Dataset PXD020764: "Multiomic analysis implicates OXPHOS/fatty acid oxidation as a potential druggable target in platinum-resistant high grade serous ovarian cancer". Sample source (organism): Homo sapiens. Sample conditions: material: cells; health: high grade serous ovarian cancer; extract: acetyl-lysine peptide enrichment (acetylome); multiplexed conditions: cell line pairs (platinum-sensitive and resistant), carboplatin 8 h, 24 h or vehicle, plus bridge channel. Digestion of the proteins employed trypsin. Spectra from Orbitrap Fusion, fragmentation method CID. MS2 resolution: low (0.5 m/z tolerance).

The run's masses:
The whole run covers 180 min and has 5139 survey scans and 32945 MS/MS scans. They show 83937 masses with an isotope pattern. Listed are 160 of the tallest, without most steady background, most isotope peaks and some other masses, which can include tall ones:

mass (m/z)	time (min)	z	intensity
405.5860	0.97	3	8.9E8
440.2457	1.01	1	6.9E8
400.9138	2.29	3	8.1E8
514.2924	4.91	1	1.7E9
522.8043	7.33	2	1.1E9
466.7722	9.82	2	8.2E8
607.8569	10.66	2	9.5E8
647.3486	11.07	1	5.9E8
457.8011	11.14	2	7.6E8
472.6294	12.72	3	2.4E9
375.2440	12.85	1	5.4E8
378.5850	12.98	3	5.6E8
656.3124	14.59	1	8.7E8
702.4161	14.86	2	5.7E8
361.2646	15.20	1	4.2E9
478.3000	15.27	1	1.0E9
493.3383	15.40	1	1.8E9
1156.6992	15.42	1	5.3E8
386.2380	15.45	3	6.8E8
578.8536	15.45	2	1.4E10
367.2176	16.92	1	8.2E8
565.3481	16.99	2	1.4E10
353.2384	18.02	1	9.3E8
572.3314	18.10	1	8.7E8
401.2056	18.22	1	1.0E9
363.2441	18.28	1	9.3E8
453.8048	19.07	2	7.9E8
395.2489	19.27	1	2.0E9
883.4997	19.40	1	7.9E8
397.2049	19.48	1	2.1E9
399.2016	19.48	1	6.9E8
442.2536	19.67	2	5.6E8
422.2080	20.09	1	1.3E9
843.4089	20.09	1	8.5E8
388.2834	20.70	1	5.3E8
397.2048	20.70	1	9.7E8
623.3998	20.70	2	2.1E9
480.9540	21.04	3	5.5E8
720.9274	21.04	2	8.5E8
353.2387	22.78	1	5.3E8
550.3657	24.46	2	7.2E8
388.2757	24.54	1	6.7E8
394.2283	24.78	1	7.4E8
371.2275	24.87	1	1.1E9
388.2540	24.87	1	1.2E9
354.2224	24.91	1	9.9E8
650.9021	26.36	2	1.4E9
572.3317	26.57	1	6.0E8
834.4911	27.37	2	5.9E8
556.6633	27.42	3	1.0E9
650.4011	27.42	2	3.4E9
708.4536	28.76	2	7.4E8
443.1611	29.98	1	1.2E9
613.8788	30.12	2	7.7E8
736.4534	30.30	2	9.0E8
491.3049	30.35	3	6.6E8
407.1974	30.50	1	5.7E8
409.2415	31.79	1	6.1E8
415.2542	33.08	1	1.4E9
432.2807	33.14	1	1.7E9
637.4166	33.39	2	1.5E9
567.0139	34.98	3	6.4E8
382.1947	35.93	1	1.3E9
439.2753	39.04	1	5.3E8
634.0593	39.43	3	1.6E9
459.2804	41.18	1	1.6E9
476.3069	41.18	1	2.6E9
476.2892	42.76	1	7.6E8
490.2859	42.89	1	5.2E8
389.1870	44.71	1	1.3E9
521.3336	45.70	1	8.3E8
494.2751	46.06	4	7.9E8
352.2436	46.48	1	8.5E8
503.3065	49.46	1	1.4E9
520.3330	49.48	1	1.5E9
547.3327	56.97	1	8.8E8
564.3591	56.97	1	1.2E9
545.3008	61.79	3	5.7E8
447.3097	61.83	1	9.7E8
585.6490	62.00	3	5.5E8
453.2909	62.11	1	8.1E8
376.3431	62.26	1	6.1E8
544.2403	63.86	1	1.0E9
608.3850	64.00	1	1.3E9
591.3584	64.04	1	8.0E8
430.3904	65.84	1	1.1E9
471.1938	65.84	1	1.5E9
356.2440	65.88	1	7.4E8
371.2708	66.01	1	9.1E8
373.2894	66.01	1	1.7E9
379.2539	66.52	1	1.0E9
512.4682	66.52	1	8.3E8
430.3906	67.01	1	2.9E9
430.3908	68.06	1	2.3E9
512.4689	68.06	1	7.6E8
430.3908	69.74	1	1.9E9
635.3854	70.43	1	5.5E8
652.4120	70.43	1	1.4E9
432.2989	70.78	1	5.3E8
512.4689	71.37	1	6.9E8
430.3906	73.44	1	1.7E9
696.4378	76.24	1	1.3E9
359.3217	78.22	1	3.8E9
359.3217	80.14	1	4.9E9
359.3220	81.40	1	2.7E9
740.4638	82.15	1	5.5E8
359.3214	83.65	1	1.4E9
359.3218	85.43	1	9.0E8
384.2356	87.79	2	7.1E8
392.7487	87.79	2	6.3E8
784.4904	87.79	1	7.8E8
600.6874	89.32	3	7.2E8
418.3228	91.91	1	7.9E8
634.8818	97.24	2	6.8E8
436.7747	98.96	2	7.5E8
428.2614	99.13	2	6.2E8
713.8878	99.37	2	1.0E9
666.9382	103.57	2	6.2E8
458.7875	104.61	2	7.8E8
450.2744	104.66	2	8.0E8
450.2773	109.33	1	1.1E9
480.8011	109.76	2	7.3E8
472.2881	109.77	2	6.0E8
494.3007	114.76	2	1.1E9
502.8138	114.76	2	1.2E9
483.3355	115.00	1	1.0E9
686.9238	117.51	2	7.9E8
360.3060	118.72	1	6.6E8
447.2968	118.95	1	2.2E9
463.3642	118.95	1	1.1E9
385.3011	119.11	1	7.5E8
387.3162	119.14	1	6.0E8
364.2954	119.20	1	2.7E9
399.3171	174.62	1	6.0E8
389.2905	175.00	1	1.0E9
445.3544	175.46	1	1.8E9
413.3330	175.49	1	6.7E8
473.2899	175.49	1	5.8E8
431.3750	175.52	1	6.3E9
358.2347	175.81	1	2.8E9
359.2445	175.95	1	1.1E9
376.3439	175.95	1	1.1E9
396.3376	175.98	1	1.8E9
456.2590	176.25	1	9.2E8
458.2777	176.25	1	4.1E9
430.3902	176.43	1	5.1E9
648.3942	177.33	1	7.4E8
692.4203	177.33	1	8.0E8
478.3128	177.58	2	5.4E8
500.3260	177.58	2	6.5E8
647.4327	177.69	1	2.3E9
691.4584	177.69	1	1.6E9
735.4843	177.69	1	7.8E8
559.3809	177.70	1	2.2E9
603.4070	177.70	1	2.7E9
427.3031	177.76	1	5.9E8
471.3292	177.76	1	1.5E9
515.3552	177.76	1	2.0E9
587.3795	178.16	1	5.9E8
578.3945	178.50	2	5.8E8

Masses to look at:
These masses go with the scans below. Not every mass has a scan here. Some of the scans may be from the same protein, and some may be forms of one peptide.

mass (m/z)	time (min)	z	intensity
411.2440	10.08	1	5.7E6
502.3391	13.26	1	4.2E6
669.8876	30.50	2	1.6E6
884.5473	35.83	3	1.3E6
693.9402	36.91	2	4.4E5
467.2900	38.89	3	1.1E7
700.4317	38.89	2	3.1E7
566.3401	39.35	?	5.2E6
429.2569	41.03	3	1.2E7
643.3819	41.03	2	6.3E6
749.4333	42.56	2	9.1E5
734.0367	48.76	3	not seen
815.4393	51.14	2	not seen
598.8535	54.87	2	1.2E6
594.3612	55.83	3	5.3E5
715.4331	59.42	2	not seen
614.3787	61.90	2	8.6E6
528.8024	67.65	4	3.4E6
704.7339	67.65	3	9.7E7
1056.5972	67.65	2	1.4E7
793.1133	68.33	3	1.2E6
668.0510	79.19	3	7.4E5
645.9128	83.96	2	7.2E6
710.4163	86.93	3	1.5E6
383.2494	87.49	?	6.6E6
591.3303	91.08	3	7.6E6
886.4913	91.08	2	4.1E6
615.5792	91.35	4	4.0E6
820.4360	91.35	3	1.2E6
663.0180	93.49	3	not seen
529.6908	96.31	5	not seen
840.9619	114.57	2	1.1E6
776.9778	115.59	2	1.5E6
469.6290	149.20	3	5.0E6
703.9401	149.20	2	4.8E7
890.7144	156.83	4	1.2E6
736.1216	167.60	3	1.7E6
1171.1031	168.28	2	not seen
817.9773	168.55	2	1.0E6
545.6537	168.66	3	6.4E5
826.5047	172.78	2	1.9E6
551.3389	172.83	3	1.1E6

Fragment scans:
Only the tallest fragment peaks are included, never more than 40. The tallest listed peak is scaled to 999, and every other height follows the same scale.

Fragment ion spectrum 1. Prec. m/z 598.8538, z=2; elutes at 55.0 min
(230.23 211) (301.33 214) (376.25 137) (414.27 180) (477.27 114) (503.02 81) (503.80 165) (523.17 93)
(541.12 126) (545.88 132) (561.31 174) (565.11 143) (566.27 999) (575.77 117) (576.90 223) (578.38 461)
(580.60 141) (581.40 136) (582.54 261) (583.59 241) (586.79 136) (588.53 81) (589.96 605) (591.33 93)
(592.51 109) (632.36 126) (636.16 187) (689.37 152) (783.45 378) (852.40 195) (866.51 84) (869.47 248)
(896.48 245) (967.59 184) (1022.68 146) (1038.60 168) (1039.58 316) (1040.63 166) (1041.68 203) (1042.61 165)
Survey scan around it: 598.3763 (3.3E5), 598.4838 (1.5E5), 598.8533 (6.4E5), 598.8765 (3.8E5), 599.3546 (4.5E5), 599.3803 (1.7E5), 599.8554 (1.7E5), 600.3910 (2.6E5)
What each peak is:
301.33 → b1
414.27 → b2
561.31 → b3
565.11 → y4
589.96 → prec-H2O++
632.36 → b4
636.16 → y5
689.37 → b5
783.45 → y6
852.40 → b6
896.48 → y7
1022.68 → b7
Assignment: (tmt)-AIFAGYK(ac)R
Reliability: 0.99

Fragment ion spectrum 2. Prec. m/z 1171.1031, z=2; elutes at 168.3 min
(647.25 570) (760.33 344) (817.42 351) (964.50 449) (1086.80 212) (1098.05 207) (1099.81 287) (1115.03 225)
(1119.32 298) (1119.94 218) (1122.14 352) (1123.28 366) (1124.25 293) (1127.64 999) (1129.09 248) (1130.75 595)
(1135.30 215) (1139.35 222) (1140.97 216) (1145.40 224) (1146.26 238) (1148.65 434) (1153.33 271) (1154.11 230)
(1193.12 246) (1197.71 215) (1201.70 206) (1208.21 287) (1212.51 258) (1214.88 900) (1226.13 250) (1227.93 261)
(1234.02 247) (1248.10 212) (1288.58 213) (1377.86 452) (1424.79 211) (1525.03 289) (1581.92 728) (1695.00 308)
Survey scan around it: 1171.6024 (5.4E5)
What each peak is:
647.25 → b3
760.33 → b4
817.42 → b5
964.50 → b6
1099.81 → a7 or y9-H2O
1127.64 → b7
1197.71 → y10-NH3
1214.88 → y10
1377.86 → y11
1424.79 → b10
1525.03 → y12
1581.92 → y13
1695.00 → y14
Assignment: (tmt)-C(cam)WALGFYPAEITLTWQR
Reliability: 0.90

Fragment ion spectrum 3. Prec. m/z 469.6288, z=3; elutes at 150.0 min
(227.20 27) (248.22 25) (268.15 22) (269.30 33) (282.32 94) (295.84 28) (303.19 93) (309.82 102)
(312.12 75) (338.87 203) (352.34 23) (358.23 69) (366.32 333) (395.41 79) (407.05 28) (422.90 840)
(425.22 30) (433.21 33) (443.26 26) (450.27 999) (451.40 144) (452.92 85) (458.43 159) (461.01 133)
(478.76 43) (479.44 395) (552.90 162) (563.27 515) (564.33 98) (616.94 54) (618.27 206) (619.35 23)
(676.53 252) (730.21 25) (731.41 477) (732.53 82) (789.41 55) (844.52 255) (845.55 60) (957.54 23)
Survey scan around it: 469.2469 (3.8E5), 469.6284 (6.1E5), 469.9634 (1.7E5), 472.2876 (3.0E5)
What each peak is:
282.32 → y4++
303.19 → y2
309.82 → b3++
338.87 → y5++
358.23 → b1
366.32 → b4++
395.41 → y6++
422.90 → b5++
433.21 → y3-NH3
443.26 → a2
450.27 → y3
451.40 → y3 iso1
479.44 → b6++
552.90 → b7++
563.27 → y4
564.33 → y4 iso1
616.94 → b8++
618.27 → b3
619.35 → b3 iso1
676.53 → y5
731.41 → b4
732.53 → b4 iso1
789.41 → y6
844.52 → b5
845.55 → b5 iso1
957.54 → b6
Assignment: (tmt)-QIFILLFQR
Reliability: 0.99

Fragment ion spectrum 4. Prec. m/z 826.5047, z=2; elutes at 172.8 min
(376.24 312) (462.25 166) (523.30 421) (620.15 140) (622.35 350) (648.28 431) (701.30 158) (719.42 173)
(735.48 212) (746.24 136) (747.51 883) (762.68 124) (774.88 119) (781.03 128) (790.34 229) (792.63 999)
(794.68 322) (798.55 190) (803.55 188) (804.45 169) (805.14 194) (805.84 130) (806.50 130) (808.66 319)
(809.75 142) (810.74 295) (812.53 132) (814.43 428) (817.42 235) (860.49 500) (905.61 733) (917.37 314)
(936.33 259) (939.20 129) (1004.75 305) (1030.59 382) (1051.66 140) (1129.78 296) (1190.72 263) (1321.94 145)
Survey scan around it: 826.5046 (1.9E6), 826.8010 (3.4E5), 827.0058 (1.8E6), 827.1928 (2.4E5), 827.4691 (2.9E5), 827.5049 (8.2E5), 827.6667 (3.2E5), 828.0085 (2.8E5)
What each peak is:
376.24 → y1
462.25 → b2
523.30 → y2
622.35 → y3
648.28 → b3
719.42 → a4
735.48 → y4
747.51 → b4
792.63 → y5
817.42 → prec-H2O++
860.49 → b5
905.61 → y6
917.37 → b6
1004.75 → y7
1030.59 → b7
1129.78 → b8
1190.72 → y8
1321.94 → y9
Assignment: (tmt)-TMWVIGLVFK(tmt)
Reliability: 0.99

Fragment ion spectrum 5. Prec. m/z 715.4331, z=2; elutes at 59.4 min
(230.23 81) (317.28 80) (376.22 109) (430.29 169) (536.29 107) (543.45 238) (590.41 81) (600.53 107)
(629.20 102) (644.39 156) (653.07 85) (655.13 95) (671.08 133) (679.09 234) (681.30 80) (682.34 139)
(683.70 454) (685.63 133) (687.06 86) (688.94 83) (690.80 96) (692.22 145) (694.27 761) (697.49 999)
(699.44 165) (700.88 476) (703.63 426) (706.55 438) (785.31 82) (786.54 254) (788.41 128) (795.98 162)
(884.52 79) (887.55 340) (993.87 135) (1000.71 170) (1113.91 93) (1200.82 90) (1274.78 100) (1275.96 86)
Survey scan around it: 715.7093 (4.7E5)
What each peak is:
317.28 → b1
430.29 → b2
543.45 → b3
644.39 → b4
706.55 → prec-H2O++
786.54 → y7
887.55 → y8
1000.71 → y9
Assignment: (tmt)-SLITGPSK(ac)LSR
Reliability: 0.90

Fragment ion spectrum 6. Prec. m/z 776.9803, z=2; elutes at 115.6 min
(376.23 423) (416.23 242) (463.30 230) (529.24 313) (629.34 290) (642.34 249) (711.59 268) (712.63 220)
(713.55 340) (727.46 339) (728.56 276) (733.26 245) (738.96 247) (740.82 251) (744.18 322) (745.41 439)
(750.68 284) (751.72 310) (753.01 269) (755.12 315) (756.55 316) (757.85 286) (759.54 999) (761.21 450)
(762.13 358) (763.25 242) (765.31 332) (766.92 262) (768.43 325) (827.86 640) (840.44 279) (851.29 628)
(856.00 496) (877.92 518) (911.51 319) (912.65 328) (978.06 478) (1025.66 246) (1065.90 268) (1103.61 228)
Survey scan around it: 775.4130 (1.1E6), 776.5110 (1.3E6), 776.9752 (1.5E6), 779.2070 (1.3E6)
What each peak is:
376.23 → y1
416.23 → b1
463.30 → y2
529.24 → b2
642.34 → b3
713.55 → b4
727.46 → y4
840.44 → y5
911.51 → y6
Assignment: (tmt)-WIIALYTSK(tmt)
Reliability: 0.99

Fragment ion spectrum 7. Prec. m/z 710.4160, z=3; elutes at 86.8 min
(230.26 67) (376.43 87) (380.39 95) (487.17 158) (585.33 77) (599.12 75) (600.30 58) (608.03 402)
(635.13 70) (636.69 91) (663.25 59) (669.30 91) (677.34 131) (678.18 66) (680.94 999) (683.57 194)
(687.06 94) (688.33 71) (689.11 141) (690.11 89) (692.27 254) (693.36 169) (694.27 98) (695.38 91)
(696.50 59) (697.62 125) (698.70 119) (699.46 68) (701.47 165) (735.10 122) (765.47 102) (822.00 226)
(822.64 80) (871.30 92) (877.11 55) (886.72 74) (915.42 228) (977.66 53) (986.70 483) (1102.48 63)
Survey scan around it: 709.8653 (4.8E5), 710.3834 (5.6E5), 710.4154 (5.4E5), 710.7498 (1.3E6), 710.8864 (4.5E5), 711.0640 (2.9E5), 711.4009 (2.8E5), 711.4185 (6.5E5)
What each peak is:
376.43 → y1
380.39 → y4++
487.17 → b3
585.33 → b14+++
608.03 → y8++
669.30 → b5-H2O
765.47 → y11++
822.00 → y12++
915.42 → b7
Assignment: (tmt)-AADISLDNLVEGK(ac)RK(tmt)
Reliability: 0.90

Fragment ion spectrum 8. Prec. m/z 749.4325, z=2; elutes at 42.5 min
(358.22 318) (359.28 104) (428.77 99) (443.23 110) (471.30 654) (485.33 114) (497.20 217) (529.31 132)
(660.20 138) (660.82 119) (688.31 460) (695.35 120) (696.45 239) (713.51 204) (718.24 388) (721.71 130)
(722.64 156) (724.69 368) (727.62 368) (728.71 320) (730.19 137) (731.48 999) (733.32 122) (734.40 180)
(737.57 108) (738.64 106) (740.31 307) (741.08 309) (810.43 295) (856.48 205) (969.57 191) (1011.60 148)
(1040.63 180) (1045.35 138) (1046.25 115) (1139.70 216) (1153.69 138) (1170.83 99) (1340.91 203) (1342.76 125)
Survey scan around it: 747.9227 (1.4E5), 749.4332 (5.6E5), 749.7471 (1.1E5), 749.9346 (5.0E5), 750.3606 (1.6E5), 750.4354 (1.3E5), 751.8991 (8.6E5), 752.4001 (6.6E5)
What each peak is:
359.28 → b1
529.31 → y4
688.31 → b4
696.45 → y6-NH3
713.51 → y6
740.31 → prec-H2O++
810.43 → y7
856.48 → b6
969.57 → b7
1011.60 → y9
1040.63 → b8
1139.70 → y10
1153.69 → b9
Assignment: (tmt)-EQSNPALAIK(ac)R
Reliability: 0.99

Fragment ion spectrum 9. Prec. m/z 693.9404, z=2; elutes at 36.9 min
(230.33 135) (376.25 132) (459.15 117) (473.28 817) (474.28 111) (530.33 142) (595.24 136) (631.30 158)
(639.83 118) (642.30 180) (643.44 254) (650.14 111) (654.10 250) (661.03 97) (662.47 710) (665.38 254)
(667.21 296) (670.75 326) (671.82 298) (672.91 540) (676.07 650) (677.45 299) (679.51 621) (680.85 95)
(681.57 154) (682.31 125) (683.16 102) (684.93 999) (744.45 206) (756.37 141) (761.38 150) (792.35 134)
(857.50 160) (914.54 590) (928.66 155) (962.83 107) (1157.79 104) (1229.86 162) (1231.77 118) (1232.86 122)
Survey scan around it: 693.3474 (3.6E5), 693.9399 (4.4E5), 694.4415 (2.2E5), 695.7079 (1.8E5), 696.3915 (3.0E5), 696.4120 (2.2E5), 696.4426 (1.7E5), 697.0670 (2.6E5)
What each peak is:
376.25 → y1
459.15 → b2
473.28 → y2
474.28 → y2 iso1
530.33 → b3
631.30 → b4
643.44 → y3
684.93 → prec-H2O++
744.45 → b5
756.37 → y4
857.50 → y5
914.54 → b6
928.66 → y6
Assignment: (tmt)-TQATLK(ac)PK(tmt)
Reliability: 0.99

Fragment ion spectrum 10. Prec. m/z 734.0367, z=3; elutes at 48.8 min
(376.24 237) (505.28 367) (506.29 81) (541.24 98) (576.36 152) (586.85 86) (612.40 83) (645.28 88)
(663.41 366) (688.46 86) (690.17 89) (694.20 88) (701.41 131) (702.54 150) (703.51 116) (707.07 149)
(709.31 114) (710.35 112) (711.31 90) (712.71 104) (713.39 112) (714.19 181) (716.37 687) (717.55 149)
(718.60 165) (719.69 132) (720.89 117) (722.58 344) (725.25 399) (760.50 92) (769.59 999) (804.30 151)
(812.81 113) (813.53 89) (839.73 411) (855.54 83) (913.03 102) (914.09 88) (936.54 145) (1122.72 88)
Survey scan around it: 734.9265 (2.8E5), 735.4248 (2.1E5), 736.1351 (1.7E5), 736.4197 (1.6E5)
What each peak is:
376.24 → y1
505.28 → y2
506.29 → y2 iso1
576.36 → y3
612.40 → b8++
663.41 → y4
709.31 → b4
716.37 → y5-H2O
717.55 → y5-H2O iso1
760.50 → b11-H2O++
769.59 → b11++
812.81 → b12++
913.03 → b14++
936.54 → b6
Assignment: (tmt)-NDYSGK(ac)WTDQASAEK(tmt)
Reliability: 0.99

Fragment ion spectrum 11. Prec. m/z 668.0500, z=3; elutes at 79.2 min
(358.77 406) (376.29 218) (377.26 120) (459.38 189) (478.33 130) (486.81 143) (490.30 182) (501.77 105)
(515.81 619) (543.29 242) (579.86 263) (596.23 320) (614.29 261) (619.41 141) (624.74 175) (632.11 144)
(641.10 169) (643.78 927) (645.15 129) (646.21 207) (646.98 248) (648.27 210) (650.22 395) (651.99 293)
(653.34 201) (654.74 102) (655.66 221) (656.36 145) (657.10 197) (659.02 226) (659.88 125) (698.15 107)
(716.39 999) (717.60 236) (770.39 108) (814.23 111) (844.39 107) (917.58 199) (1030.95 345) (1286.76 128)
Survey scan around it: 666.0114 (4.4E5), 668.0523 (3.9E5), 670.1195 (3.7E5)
What each peak is:
358.77 → y4++
376.29 → y1
459.38 → b5++
486.81 → y6++
490.30 → y2
515.81 → b6++
543.29 → y7++
579.86 → b7++
619.41 → y3
643.78 → b8++
716.39 → y4
770.39 → b4
814.23 → b11++ or y11-H2O++
844.39 → y5
917.58 → b5
1286.76 → b8
Assignment: (tmt)-QLK(ac)EFIQQPENK(tmt)
Reliability: 0.99

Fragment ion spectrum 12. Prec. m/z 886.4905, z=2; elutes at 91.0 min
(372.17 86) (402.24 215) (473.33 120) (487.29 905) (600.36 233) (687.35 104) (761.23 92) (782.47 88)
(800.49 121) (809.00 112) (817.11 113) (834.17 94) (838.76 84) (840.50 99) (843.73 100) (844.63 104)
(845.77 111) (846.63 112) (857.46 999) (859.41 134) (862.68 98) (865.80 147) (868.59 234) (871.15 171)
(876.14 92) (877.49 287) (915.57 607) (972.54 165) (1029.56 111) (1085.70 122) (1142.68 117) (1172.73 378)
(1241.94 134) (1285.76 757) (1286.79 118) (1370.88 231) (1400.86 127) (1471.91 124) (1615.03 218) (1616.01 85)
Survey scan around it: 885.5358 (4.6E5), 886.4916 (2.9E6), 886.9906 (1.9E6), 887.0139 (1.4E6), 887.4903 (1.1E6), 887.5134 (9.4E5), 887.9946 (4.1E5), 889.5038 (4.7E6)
What each peak is:
372.17 → b2
402.24 → y3
487.29 → b3
600.36 → b4
687.35 → b5
782.47 → b6-H2O
800.49 → b6
840.50 → y7-NH3
857.46 → y7
877.49 → prec-H2O++
915.57 → b7
972.54 → y8
1029.56 → b8
1085.70 → y9
1142.68 → b9
1172.73 → y10
1241.94 → b10
1285.76 → y11
1286.79 → y11 iso1
1370.88 → b11
1400.86 → y12
1471.91 → y13
Assignment: (tmt)-AADISLDNLVEGK(ac)R
Reliability: 0.99

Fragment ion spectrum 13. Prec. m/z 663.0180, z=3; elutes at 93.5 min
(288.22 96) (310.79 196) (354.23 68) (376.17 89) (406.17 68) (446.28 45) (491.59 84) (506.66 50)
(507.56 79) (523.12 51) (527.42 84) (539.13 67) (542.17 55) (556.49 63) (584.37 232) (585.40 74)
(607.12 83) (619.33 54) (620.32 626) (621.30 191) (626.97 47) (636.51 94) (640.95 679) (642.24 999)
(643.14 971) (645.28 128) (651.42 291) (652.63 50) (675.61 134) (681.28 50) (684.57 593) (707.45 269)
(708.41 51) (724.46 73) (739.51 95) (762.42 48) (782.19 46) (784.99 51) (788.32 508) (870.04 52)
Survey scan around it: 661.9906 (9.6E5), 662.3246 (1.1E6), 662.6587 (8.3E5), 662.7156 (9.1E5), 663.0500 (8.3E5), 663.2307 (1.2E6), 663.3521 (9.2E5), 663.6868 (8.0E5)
What each peak is: no assignments
Assignment: no peptide assigned

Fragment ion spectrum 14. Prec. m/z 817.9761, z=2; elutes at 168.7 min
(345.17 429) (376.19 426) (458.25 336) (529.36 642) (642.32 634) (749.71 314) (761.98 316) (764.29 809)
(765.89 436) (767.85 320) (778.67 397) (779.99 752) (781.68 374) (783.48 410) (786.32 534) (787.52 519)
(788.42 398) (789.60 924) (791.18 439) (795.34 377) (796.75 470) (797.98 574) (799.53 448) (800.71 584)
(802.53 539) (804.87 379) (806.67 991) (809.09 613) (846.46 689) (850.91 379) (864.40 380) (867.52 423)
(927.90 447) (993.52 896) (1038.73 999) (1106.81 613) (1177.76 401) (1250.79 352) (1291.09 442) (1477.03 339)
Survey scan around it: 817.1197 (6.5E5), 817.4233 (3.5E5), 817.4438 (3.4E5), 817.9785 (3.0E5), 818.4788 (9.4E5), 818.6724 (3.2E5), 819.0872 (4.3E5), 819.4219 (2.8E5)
What each peak is:
345.17 → b1
458.25 → b2
529.36 → b3
642.32 → b4
789.60 → b5
809.09 → prec-H2O++
846.46 → y7
993.52 → y8
1106.81 → y9
1177.76 → y10
1250.79 → b9
Assignment: (tmt)-DLALFFSLNPIR
Reliability: 0.99

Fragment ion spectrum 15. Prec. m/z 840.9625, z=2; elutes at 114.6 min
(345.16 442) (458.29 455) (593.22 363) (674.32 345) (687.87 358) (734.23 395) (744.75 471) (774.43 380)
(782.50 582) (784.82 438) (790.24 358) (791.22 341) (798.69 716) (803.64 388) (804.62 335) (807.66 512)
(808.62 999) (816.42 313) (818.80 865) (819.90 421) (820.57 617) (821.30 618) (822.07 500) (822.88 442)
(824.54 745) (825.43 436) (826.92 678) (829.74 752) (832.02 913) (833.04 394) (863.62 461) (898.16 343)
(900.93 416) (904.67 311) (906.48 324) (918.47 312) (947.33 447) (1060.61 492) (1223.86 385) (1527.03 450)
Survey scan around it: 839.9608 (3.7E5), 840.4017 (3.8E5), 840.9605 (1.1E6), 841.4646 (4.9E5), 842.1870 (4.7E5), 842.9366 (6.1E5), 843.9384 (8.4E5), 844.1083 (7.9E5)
What each peak is:
345.16 → b1
458.29 → b2
593.22 → a3
674.32 → y6
734.23 → b4
821.30 → b5
832.02 → prec-H2O++
947.33 → y8
1060.61 → y9
Assignment: (tmt)-DLYLSWGTVLER
Reliability: 0.99

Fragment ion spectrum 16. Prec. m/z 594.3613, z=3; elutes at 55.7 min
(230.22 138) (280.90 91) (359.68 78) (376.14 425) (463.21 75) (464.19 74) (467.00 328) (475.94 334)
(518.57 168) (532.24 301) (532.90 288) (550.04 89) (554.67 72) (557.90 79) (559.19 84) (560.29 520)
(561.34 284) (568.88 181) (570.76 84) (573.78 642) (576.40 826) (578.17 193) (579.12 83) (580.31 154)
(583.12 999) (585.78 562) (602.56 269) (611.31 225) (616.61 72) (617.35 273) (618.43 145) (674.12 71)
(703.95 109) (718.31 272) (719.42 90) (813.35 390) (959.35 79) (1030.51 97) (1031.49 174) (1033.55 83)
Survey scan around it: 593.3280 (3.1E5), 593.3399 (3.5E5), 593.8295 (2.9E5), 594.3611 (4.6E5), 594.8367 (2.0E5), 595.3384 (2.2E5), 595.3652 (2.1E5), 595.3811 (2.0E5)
What each peak is:
280.90 → y3++
359.68 → y5++
376.14 → y1
475.94 → b6++
532.24 → b7++
560.29 → y3
573.78 → b8-H2O++
580.31 → b3
583.12 → b8++
611.31 → b9++
617.35 → y4
618.43 → y4 iso1
718.31 → y5
719.42 → y5 iso1
1031.49 → y8
Assignment: (tmt)-HNVK(ac)SLITGPSK(tmt)
Reliability: 0.99

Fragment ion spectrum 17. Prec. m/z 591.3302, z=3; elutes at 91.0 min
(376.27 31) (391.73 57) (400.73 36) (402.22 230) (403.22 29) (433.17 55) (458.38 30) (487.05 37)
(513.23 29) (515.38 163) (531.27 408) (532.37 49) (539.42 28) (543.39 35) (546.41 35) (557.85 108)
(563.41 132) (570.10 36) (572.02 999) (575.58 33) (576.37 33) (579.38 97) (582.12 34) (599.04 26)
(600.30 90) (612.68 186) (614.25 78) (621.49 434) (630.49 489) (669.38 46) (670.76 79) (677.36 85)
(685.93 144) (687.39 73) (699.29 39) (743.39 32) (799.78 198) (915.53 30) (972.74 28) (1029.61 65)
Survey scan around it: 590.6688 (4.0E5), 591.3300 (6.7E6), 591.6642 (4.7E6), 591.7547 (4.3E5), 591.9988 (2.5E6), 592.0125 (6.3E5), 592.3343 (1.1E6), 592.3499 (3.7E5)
Same neutral mass as scan 12, in a different charge state and at about the same time. The peaks in common include scan 12's b4, b5, b7, b8 and y3.
What each peak is:
402.22 → y3
403.22 → y3 iso1
458.38 → b7++
513.23 → y4-H2O
515.38 → b8++
531.27 → y4
532.37 → y4 iso1
543.39 → y9++
572.02 → b9++
600.30 → b4
621.49 → b10++
630.49 → y5
669.38 → b5-H2O
677.36 → b11-H2O++ or b11-NH3++
685.93 → b11++
687.39 → b5
743.39 → y6
799.78 → b13++
915.53 → b7
1029.61 → b8
Assignment: (tmt)-AADISLDNLVEGK(ac)R
Reliability: 0.99

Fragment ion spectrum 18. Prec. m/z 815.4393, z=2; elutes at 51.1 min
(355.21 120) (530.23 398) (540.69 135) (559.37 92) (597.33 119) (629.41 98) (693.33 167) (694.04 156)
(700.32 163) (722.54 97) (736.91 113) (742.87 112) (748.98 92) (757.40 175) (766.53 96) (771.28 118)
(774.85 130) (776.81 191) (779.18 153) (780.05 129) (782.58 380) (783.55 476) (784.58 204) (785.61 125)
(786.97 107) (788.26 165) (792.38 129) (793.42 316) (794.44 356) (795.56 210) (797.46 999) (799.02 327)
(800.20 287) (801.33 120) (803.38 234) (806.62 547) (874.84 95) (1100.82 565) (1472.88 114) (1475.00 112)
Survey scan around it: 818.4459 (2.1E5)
What each peak is:
530.23 → b3
559.37 → a4
597.33 → b8++
757.40 → b5
806.62 → prec-H2O++
1100.82 → y8
Assignment: (tmt)-QGDGK(ac)WHLVYR
Reliability: 0.60
Other contenders: (tmt)-EQAAAELEEVRR (confidence 0.10)
Another sequence also explains some of the peaks.

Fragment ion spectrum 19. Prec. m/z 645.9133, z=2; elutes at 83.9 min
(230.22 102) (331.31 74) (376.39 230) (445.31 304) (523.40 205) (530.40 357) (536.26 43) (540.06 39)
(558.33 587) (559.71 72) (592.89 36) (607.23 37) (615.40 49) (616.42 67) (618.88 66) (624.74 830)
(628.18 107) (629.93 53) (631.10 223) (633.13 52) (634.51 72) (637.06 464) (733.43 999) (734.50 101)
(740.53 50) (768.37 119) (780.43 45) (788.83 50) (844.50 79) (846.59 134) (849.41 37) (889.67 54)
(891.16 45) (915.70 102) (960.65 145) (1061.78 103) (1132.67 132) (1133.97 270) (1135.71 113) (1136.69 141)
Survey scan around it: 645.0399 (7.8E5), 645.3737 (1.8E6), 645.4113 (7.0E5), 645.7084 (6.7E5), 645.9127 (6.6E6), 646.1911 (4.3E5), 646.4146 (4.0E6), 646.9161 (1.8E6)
What each peak is:
331.31 → b1
376.39 → y1
445.31 → b2
523.40 → y2
530.40 → a3
558.33 → b3
637.06 → prec-H2O++
733.43 → y4
734.50 → y4 iso1
740.53 → a5
768.37 → b5
846.59 → y5
915.70 → b6
960.65 → y6
Assignment: (tmt)-TNLPIFK(tmt)
Reliability: 0.65

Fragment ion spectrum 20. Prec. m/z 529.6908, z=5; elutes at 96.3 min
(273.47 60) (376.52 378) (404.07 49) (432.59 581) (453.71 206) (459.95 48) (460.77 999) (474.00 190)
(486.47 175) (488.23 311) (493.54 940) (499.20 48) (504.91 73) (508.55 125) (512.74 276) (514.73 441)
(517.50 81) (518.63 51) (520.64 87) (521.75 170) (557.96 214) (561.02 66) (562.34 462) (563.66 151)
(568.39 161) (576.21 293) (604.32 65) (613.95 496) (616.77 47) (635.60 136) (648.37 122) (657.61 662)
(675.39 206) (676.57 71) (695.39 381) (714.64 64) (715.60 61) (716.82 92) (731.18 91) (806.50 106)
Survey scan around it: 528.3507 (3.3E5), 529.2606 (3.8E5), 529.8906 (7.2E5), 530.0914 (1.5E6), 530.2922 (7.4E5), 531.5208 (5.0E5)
What each peak is:
376.52 → y1
557.96 → y11+++
562.34 → y2
576.21 → b13+++
613.95 → b14+++
648.37 → b4-H2O or b10-H2O++
657.61 → b10++ or b15+++
675.39 → y3
676.57 → y3 iso1
695.39 → b16+++
731.18 → b11++
806.50 → y4
Assignment: (tmt)-GHLENGHPELFHQLMLWK(tmt)
Reliability: 0.90

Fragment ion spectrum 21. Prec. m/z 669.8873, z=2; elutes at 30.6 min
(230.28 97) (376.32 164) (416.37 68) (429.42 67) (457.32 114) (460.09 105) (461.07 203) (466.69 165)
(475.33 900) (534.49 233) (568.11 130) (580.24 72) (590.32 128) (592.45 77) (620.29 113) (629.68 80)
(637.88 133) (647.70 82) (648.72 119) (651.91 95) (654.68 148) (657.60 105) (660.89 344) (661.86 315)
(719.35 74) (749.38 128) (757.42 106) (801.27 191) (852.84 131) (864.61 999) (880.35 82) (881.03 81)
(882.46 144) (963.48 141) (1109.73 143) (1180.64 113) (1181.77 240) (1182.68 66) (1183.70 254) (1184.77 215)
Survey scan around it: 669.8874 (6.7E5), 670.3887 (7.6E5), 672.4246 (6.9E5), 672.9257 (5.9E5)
What each peak is:
376.32 → y1
429.42 → a2
457.32 → b2
475.33 → y2
590.32 → y3
592.45 → a3
620.29 → b3
660.89 → prec-H2O++
719.35 → y4
749.38 → b4
864.61 → b5
882.46 → y5
963.48 → b6
Assignment: (tmt)-GK(ac)YEDVK(tmt)
Reliability: 0.99

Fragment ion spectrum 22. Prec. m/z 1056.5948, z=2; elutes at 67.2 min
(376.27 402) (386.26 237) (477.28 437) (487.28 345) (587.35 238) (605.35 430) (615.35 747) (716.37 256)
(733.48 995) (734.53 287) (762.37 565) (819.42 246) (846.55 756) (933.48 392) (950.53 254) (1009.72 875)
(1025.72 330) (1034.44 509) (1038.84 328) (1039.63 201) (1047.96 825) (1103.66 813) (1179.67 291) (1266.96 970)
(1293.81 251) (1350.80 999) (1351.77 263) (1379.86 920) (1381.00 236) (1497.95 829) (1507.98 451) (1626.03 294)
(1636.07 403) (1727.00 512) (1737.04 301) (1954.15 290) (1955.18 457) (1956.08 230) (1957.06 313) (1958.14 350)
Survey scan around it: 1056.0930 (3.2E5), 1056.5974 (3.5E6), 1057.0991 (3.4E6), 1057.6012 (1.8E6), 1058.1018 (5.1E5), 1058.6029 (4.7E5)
What each peak is:
376.27 → y1
386.26 → b2
477.28 → y2
487.28 → b3
587.35 → a4 or y3-H2O
605.35 → y3
615.35 → b4
716.37 → y4-NH3
733.48 → y4
762.37 → b5
819.42 → b6
846.55 → y5
933.48 → b7
1009.72 → y6
1047.96 → prec-H2O++
1103.66 → b8
1179.67 → y7
1266.96 → b9
1293.81 → y8
1350.80 → y9
1351.77 → y9 iso1
1379.86 → b10
1381.00 → b10 iso1
1497.95 → y10
1507.98 → b11
1626.03 → y11
1636.07 → b12
1727.00 → y12
1737.04 → b13
Assignment: (tmt)-GVTQFGNK(ac)YIQQTK(tmt)
Reliability: 0.99

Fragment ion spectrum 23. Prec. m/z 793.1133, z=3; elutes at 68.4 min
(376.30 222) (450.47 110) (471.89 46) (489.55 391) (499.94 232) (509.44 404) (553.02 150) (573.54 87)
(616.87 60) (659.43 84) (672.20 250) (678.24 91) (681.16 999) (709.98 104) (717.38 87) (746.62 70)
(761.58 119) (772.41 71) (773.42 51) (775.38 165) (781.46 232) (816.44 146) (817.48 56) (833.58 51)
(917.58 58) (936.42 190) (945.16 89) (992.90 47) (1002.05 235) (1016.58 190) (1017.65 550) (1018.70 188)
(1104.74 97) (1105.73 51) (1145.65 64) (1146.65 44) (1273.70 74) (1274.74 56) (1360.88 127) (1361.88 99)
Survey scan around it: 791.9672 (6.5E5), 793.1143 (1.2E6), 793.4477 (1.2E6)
What each peak is:
376.30 → y1
489.55 → y2
509.44 → y7++
553.02 → y8++
573.54 → b9++
616.87 → y9++
659.43 → y3
681.16 → b11++
717.38 → b5
746.62 → y4
772.41 → y12-H2O++
781.46 → y12++
816.44 → b6 or b14++
833.58 → y5
917.58 → b7
936.42 → b16-H2O++ or b16-NH3++
945.16 → b16++
1016.58 → b8
1017.65 → y7
1018.70 → y7 iso1
1104.74 → y8
1105.73 → y8 iso1
1145.65 → b9
1146.65 → b9 iso1
1273.70 → b10
1274.74 → b10 iso1
1360.88 → b11
Assignment: (tmt)-TDTGIVTVEQSPSSSK(ac)LK(tmt)
Reliability: 0.99

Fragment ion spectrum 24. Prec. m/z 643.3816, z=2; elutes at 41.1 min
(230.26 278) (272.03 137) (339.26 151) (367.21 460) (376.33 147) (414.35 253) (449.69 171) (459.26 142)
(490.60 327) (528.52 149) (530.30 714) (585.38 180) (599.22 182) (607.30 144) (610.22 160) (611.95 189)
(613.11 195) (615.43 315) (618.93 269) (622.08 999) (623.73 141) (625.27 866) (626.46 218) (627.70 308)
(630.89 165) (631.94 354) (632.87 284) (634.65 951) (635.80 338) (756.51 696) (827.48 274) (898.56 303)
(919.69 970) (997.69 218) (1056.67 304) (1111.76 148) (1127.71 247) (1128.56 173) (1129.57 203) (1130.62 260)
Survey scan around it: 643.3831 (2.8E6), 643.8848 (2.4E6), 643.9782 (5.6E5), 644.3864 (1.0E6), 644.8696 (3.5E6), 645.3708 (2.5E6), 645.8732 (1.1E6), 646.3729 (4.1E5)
What each peak is:
230.26 → y4++
339.26 → a1
367.21 → b1
414.35 → b5++
459.26 → y4
530.30 → y5 or b2
615.43 → a3
634.65 → prec-H2O++
756.51 → y7
827.48 → b5
898.56 → b6
919.69 → y8
997.69 → b7
1111.76 → b8
Assignment: (tmt)-HYLLAAVNR
Reliability: 0.99

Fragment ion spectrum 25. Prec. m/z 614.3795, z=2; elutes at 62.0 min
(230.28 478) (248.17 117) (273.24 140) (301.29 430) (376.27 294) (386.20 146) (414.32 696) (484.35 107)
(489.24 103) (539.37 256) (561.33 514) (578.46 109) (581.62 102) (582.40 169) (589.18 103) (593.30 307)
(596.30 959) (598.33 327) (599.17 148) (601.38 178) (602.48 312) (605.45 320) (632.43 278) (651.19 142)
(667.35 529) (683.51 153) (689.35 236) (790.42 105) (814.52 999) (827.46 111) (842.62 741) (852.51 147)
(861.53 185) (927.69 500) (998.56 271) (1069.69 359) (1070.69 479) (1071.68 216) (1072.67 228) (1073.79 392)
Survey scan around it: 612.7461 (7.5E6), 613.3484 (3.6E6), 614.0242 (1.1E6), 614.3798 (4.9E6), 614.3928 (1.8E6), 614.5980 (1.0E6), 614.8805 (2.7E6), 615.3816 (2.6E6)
Compared with scan 1, the neutral mass is about 31.05 Da heavier. The peaks in common include that scan's b1, b2, b3, b4, b5 and b6. Shifted by that mass: that scan's y4 to 596.30 (y3 here), y5 to 667.35 (y4 here), y6 to 814.52 (y5 here), y7 to 927.69 (y6 here).
What each peak is:
273.24 → a1
301.29 → b1
376.27 → y1
386.20 → a2
414.32 → b2
539.37 → y2
561.33 → b3
578.46 → y3-H2O
596.30 → y3
605.45 → prec-H2O++
632.43 → b4
667.35 → y4
689.35 → b5
814.52 → y5
852.51 → b6
927.69 → y6
Assignment: (tmt)-AIFAGYK(tmt)
Reliability: 0.99

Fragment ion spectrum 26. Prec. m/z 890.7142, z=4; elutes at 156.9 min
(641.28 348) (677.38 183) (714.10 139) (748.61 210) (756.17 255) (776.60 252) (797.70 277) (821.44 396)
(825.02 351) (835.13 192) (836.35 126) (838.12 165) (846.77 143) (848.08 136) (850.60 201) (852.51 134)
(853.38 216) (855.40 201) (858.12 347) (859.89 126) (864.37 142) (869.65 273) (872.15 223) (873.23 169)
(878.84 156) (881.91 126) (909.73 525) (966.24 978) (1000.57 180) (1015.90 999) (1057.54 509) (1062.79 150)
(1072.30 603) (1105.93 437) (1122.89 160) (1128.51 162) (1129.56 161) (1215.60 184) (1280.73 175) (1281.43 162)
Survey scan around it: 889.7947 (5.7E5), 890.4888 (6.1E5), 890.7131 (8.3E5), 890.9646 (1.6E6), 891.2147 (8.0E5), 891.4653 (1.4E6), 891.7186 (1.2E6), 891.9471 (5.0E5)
What each peak is:
641.28 → y5
872.15 → y16++
909.73 → b13++
966.24 → b14++
1000.57 → y8
1015.90 → b15++
1057.54 → y9
1072.30 → b16++
1105.93 → b27+++
1122.89 → b17++
1128.51 → y10
1215.60 → y11
1280.73 → b21++
Assignment: (tmt)-WQNNLLPSRQFGFIVLTTSAGIMDHEEAR
Reliability: 0.99

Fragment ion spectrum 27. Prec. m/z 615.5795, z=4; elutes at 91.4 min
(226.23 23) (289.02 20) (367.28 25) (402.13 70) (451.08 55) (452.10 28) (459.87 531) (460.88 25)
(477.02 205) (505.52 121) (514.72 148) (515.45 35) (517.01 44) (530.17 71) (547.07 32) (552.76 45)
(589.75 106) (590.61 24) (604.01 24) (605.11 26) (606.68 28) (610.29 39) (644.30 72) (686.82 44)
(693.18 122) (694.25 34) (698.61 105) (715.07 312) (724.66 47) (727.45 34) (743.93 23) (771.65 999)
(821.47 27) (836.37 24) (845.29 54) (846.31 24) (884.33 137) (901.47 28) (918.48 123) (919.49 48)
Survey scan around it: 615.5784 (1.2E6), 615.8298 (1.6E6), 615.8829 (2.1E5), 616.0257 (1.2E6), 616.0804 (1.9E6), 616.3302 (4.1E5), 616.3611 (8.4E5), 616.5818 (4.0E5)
What each peak is:
289.02 → y2
367.28 → b1
402.13 → y3
459.87 → y7++
477.02 → b9+++
514.72 → b10+++
530.17 → y4
589.75 → b12+++
693.18 → y5
694.25 → y5 iso1
698.61 → y16+++
715.07 → b9++
771.65 → b10++
821.47 → y6
884.33 → b12++
918.48 → y7
919.49 → y7 iso1
Assignment: (tmt)-HPWIVHWDQLPQYQLNR
Reliability: 0.99

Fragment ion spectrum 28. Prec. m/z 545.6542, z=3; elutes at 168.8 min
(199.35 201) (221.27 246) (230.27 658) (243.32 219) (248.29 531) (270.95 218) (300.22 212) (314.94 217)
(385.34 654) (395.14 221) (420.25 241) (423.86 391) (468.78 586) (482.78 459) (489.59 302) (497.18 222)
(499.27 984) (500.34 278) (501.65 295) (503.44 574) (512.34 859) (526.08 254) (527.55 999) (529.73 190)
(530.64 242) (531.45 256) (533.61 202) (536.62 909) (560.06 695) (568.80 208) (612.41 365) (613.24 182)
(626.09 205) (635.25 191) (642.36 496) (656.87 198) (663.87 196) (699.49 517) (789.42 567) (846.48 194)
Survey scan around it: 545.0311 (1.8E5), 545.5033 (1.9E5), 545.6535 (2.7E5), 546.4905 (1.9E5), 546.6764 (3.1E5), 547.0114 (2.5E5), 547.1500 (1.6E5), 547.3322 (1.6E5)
Same neutral mass as scan 14, in a different charge state and at about the same time. Recurring here: scan 14's b4, b5 and y7.
What each peak is:
385.34 → y3
423.86 → y7++
468.78 → b6++
497.18 → y8++
499.27 → y4
500.34 → y4 iso1
503.44 → b7-H2O++
512.34 → b7++
560.06 → b8-H2O++
568.80 → b8++
612.41 → y5
613.24 → y5 iso1
626.09 → b9++
642.36 → b4
699.49 → y6
789.42 → b5
846.48 → y7
Assignment: (tmt)-DLALFFSLNPIR
Reliability: 0.99

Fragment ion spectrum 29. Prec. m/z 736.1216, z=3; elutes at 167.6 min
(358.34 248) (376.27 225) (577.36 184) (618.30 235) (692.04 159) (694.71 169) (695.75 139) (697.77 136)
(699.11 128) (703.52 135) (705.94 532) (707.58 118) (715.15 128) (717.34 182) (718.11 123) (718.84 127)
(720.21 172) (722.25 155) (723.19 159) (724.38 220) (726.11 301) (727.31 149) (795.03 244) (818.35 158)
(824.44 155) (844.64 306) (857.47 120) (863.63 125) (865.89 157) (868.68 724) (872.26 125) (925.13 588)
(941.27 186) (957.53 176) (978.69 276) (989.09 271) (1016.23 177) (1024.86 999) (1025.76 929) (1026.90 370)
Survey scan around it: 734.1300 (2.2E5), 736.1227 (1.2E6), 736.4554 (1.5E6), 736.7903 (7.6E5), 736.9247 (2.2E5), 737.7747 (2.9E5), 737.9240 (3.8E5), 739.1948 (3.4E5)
Against scan 3, the neutral mass is about 799.48 Da heavier. The peaks in common include that scan's b3 and b5. Shifted by that mass, divided by the ion's charge: scan 3's y6++ to 795.03 (y11++ here).
What each peak is:
358.34 → b1 or y1-H2O
376.27 → y1
577.36 → y3
618.30 → b3
795.03 → y11++
818.35 → y5
844.64 → b5
863.63 → b12-H2O++
868.68 → y12++
925.13 → y13++
957.53 → b6 or y6-NH3
Assignment: (tmt)-QIFILLFQRLQNSK(tmt)
Reliability: 0.99

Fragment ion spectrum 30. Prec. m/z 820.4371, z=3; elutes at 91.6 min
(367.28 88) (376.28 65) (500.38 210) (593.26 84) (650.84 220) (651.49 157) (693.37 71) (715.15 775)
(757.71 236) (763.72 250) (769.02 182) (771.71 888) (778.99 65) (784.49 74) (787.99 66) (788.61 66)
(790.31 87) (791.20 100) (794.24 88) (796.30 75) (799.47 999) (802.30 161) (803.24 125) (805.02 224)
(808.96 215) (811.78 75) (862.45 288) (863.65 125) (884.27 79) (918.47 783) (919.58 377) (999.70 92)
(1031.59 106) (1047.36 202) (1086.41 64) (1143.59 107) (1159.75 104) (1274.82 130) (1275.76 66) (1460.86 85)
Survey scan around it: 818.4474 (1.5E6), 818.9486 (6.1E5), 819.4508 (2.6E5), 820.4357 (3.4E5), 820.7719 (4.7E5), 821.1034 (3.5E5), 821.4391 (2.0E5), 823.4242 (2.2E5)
The same neutral mass as scan 27, in a different charge state and at about the same time. Recurring here: that scan's b1, b9++, b10++, b12++, y5 and y7.
What each peak is:
367.28 → b1
500.38 → b6++
593.26 → b7++
650.84 → b8++
693.37 → y5
715.15 → b9++
763.72 → b4
771.71 → b10++
799.47 → y12++
862.45 → b5
884.27 → b12++
918.47 → y7
919.58 → y7 iso1
999.70 → b6
1031.59 → y8
1047.36 → y16++
1086.41 → b15++
1143.59 → b16++
1159.75 → y9
1274.82 → y10
1275.76 → y10 iso1
1460.86 → y11
Assignment: (tmt)-HPWIVHWDQLPQYQLNR
Reliability: 0.99

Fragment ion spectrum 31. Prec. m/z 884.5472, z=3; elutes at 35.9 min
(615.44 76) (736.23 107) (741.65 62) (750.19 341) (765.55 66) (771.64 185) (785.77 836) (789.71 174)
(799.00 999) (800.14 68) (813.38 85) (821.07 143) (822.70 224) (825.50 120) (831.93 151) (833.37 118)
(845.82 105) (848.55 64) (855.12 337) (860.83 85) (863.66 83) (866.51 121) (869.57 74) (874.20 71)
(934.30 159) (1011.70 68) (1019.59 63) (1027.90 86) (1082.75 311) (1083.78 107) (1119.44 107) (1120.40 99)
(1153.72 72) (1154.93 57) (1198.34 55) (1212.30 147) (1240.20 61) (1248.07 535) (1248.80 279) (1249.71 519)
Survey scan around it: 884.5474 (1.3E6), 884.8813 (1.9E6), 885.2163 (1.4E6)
What each peak is: no assignments
Assignment: not identified

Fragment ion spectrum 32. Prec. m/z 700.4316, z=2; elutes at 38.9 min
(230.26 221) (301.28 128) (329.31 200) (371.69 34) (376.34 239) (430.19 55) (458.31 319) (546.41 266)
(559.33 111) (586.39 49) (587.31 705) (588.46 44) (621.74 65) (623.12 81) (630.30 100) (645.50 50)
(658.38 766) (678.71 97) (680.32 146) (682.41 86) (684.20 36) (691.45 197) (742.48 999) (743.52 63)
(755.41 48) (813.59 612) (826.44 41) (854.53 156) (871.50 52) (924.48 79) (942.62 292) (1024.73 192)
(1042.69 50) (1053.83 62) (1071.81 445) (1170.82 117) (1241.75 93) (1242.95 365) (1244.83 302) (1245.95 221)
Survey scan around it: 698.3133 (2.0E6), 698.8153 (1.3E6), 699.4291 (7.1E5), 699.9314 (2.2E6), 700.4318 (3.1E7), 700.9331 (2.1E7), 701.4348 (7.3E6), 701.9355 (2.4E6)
What each peak is:
301.28 → a1
329.31 → b1
371.69 → y4++
376.34 → y1
430.19 → a2
458.31 → b2
546.41 → y2
559.33 → a3
587.31 → b3
588.46 → b3 iso1
645.50 → y3
658.38 → b4
691.45 → prec-H2O++
742.48 → y4
743.52 → y4 iso1
755.41 → b5
813.59 → y5
826.44 → a6
854.53 → b6
924.48 → y6-H2O
942.62 → y6
1024.73 → b7
1071.81 → y7
Assignment: (tmt)-VEEAPVK(ac)K(tmt)
Reliability: 0.99

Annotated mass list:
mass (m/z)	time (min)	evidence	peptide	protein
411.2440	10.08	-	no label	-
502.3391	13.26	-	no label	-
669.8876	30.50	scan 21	(tmt)-GK(ac)YEDVK(tmt)	NCOR1
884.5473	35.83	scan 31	no label	-
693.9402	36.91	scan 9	(tmt)-TQATLK(ac)PK(tmt)	NOP2
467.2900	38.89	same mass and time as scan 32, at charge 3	(tmt)-VEEAPVK(ac)K(tmt)	BOD1L1
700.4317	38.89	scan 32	(tmt)-VEEAPVK(ac)K(tmt)	BOD1L1
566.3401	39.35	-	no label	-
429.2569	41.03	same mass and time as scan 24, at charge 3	(tmt)-HYLLAAVNR	TTC9C
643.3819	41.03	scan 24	(tmt)-HYLLAAVNR	TTC9C
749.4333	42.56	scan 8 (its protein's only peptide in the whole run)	(tmt)-EQSNPALAIK(ac)R	CDK7 (rests on one peptide)
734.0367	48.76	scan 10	(tmt)-NDYSGK(ac)WTDQASAEK(tmt)	BOD1L1
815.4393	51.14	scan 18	(tmt)-QGDGK(ac)WHLVYR (uncertain)	CPNE1, if the peptide is right
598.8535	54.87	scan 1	(tmt)-AIFAGYK(ac)R	RPL35A
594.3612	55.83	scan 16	(tmt)-HNVK(ac)SLITGPSK(tmt)	NCOR1
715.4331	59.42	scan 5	(tmt)-SLITGPSK(ac)LSR	NCOR1
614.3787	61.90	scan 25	(tmt)-AIFAGYK(tmt)	RPL35A
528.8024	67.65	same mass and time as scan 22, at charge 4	(tmt)-GVTQFGNK(ac)YIQQTK(tmt)	NUDT21
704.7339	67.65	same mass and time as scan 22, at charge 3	(tmt)-GVTQFGNK(ac)YIQQTK(tmt)	NUDT21
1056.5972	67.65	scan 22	(tmt)-GVTQFGNK(ac)YIQQTK(tmt)	NUDT21
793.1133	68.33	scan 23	(tmt)-TDTGIVTVEQSPSSSK(ac)LK(tmt)	BOD1L1
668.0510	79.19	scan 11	(tmt)-QLK(ac)EFIQQPENK(tmt)	SMG1
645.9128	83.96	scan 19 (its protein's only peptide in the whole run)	(tmt)-TNLPIFK(tmt) (uncertain)	SNX3 (or a close relative), if the peptide is right (rests on one peptide)
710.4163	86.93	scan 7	(tmt)-AADISLDNLVEGK(ac)RK(tmt)	TP53BP1
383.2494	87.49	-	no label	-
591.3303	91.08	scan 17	(tmt)-AADISLDNLVEGK(ac)R	TP53BP1
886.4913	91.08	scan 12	(tmt)-AADISLDNLVEGK(ac)R	TP53BP1
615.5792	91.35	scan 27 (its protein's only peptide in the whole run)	(tmt)-HPWIVHWDQLPQYQLNR	RPS6KA3 (rests on one peptide)
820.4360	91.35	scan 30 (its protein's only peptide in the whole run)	(tmt)-HPWIVHWDQLPQYQLNR	RPS6KA3 (rests on one peptide)
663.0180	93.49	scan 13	no label	-
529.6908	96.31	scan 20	(tmt)-GHLENGHPELFHQLMLWK(tmt)	GEMIN5
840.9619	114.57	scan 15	(tmt)-DLYLSWGTVLER	GEMIN5
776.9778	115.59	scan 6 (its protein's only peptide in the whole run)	(tmt)-WIIALYTSK(tmt)	DHRS1 (rests on one peptide)
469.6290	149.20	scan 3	(tmt)-QIFILLFQR	CSE1L
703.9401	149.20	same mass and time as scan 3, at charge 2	(tmt)-QIFILLFQR	CSE1L
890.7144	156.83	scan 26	(tmt)-WQNNLLPSRQFGFIVLTTSAGIMDHEEAR	RPS15A
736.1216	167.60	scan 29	(tmt)-QIFILLFQRLQNSK(tmt)	CSE1L
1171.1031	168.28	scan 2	(tmt)-C(cam)WALGFYPAEITLTWQR	HLA-A (or a close relative)
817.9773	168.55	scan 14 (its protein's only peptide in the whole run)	(tmt)-DLALFFSLNPIR	WASHC4 (rests on one peptide)
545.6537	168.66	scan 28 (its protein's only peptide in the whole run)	(tmt)-DLALFFSLNPIR	WASHC4 (rests on one peptide)
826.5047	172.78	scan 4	(tmt)-TMWVIGLVFK(tmt)	PAPOLA
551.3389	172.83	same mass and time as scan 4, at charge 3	(tmt)-TMWVIGLVFK(tmt)	PAPOLA

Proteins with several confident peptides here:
- Scans 1 and 25: 2 peptides of Large ribosomal subunit protein eL33 (RPL35A, P18077). These scans cover residues 9-16 of its 110 residues.
- Scans 3 and 29: 2 peptides of Exportin-2 (CSE1L, P55060). These scans cover residues 769-782 of its 971 residues.
- Scans 5, 16 and 21: 3 peptides of Nuclear receptor corepressor 1 (NCOR1, O75376). These scans cover residues 1401-1415 and 1433-1439 of its 2440 residues.
- Scans 7, 12 and 17: 2 peptides of TP53-binding protein 1 (TP53BP1, Q12888). These scans cover residues 1614-1628 of its 1972 residues.
- Scans 10, 23 and 32: 3 peptides of Biorientation of chromosomes in cell division protein 1-like 1 (BOD1L1, Q8NFC6). These scans cover residues 2607-2621, 2895-2912 and 3041-3048 of its 3051 residues.
- Scans 15 and 20: 2 peptides of Gem-associated protein 5 (GEMIN5, Q8TEQ6). These scans cover residues 912-929 and 1024-1035 of its 1508 residues.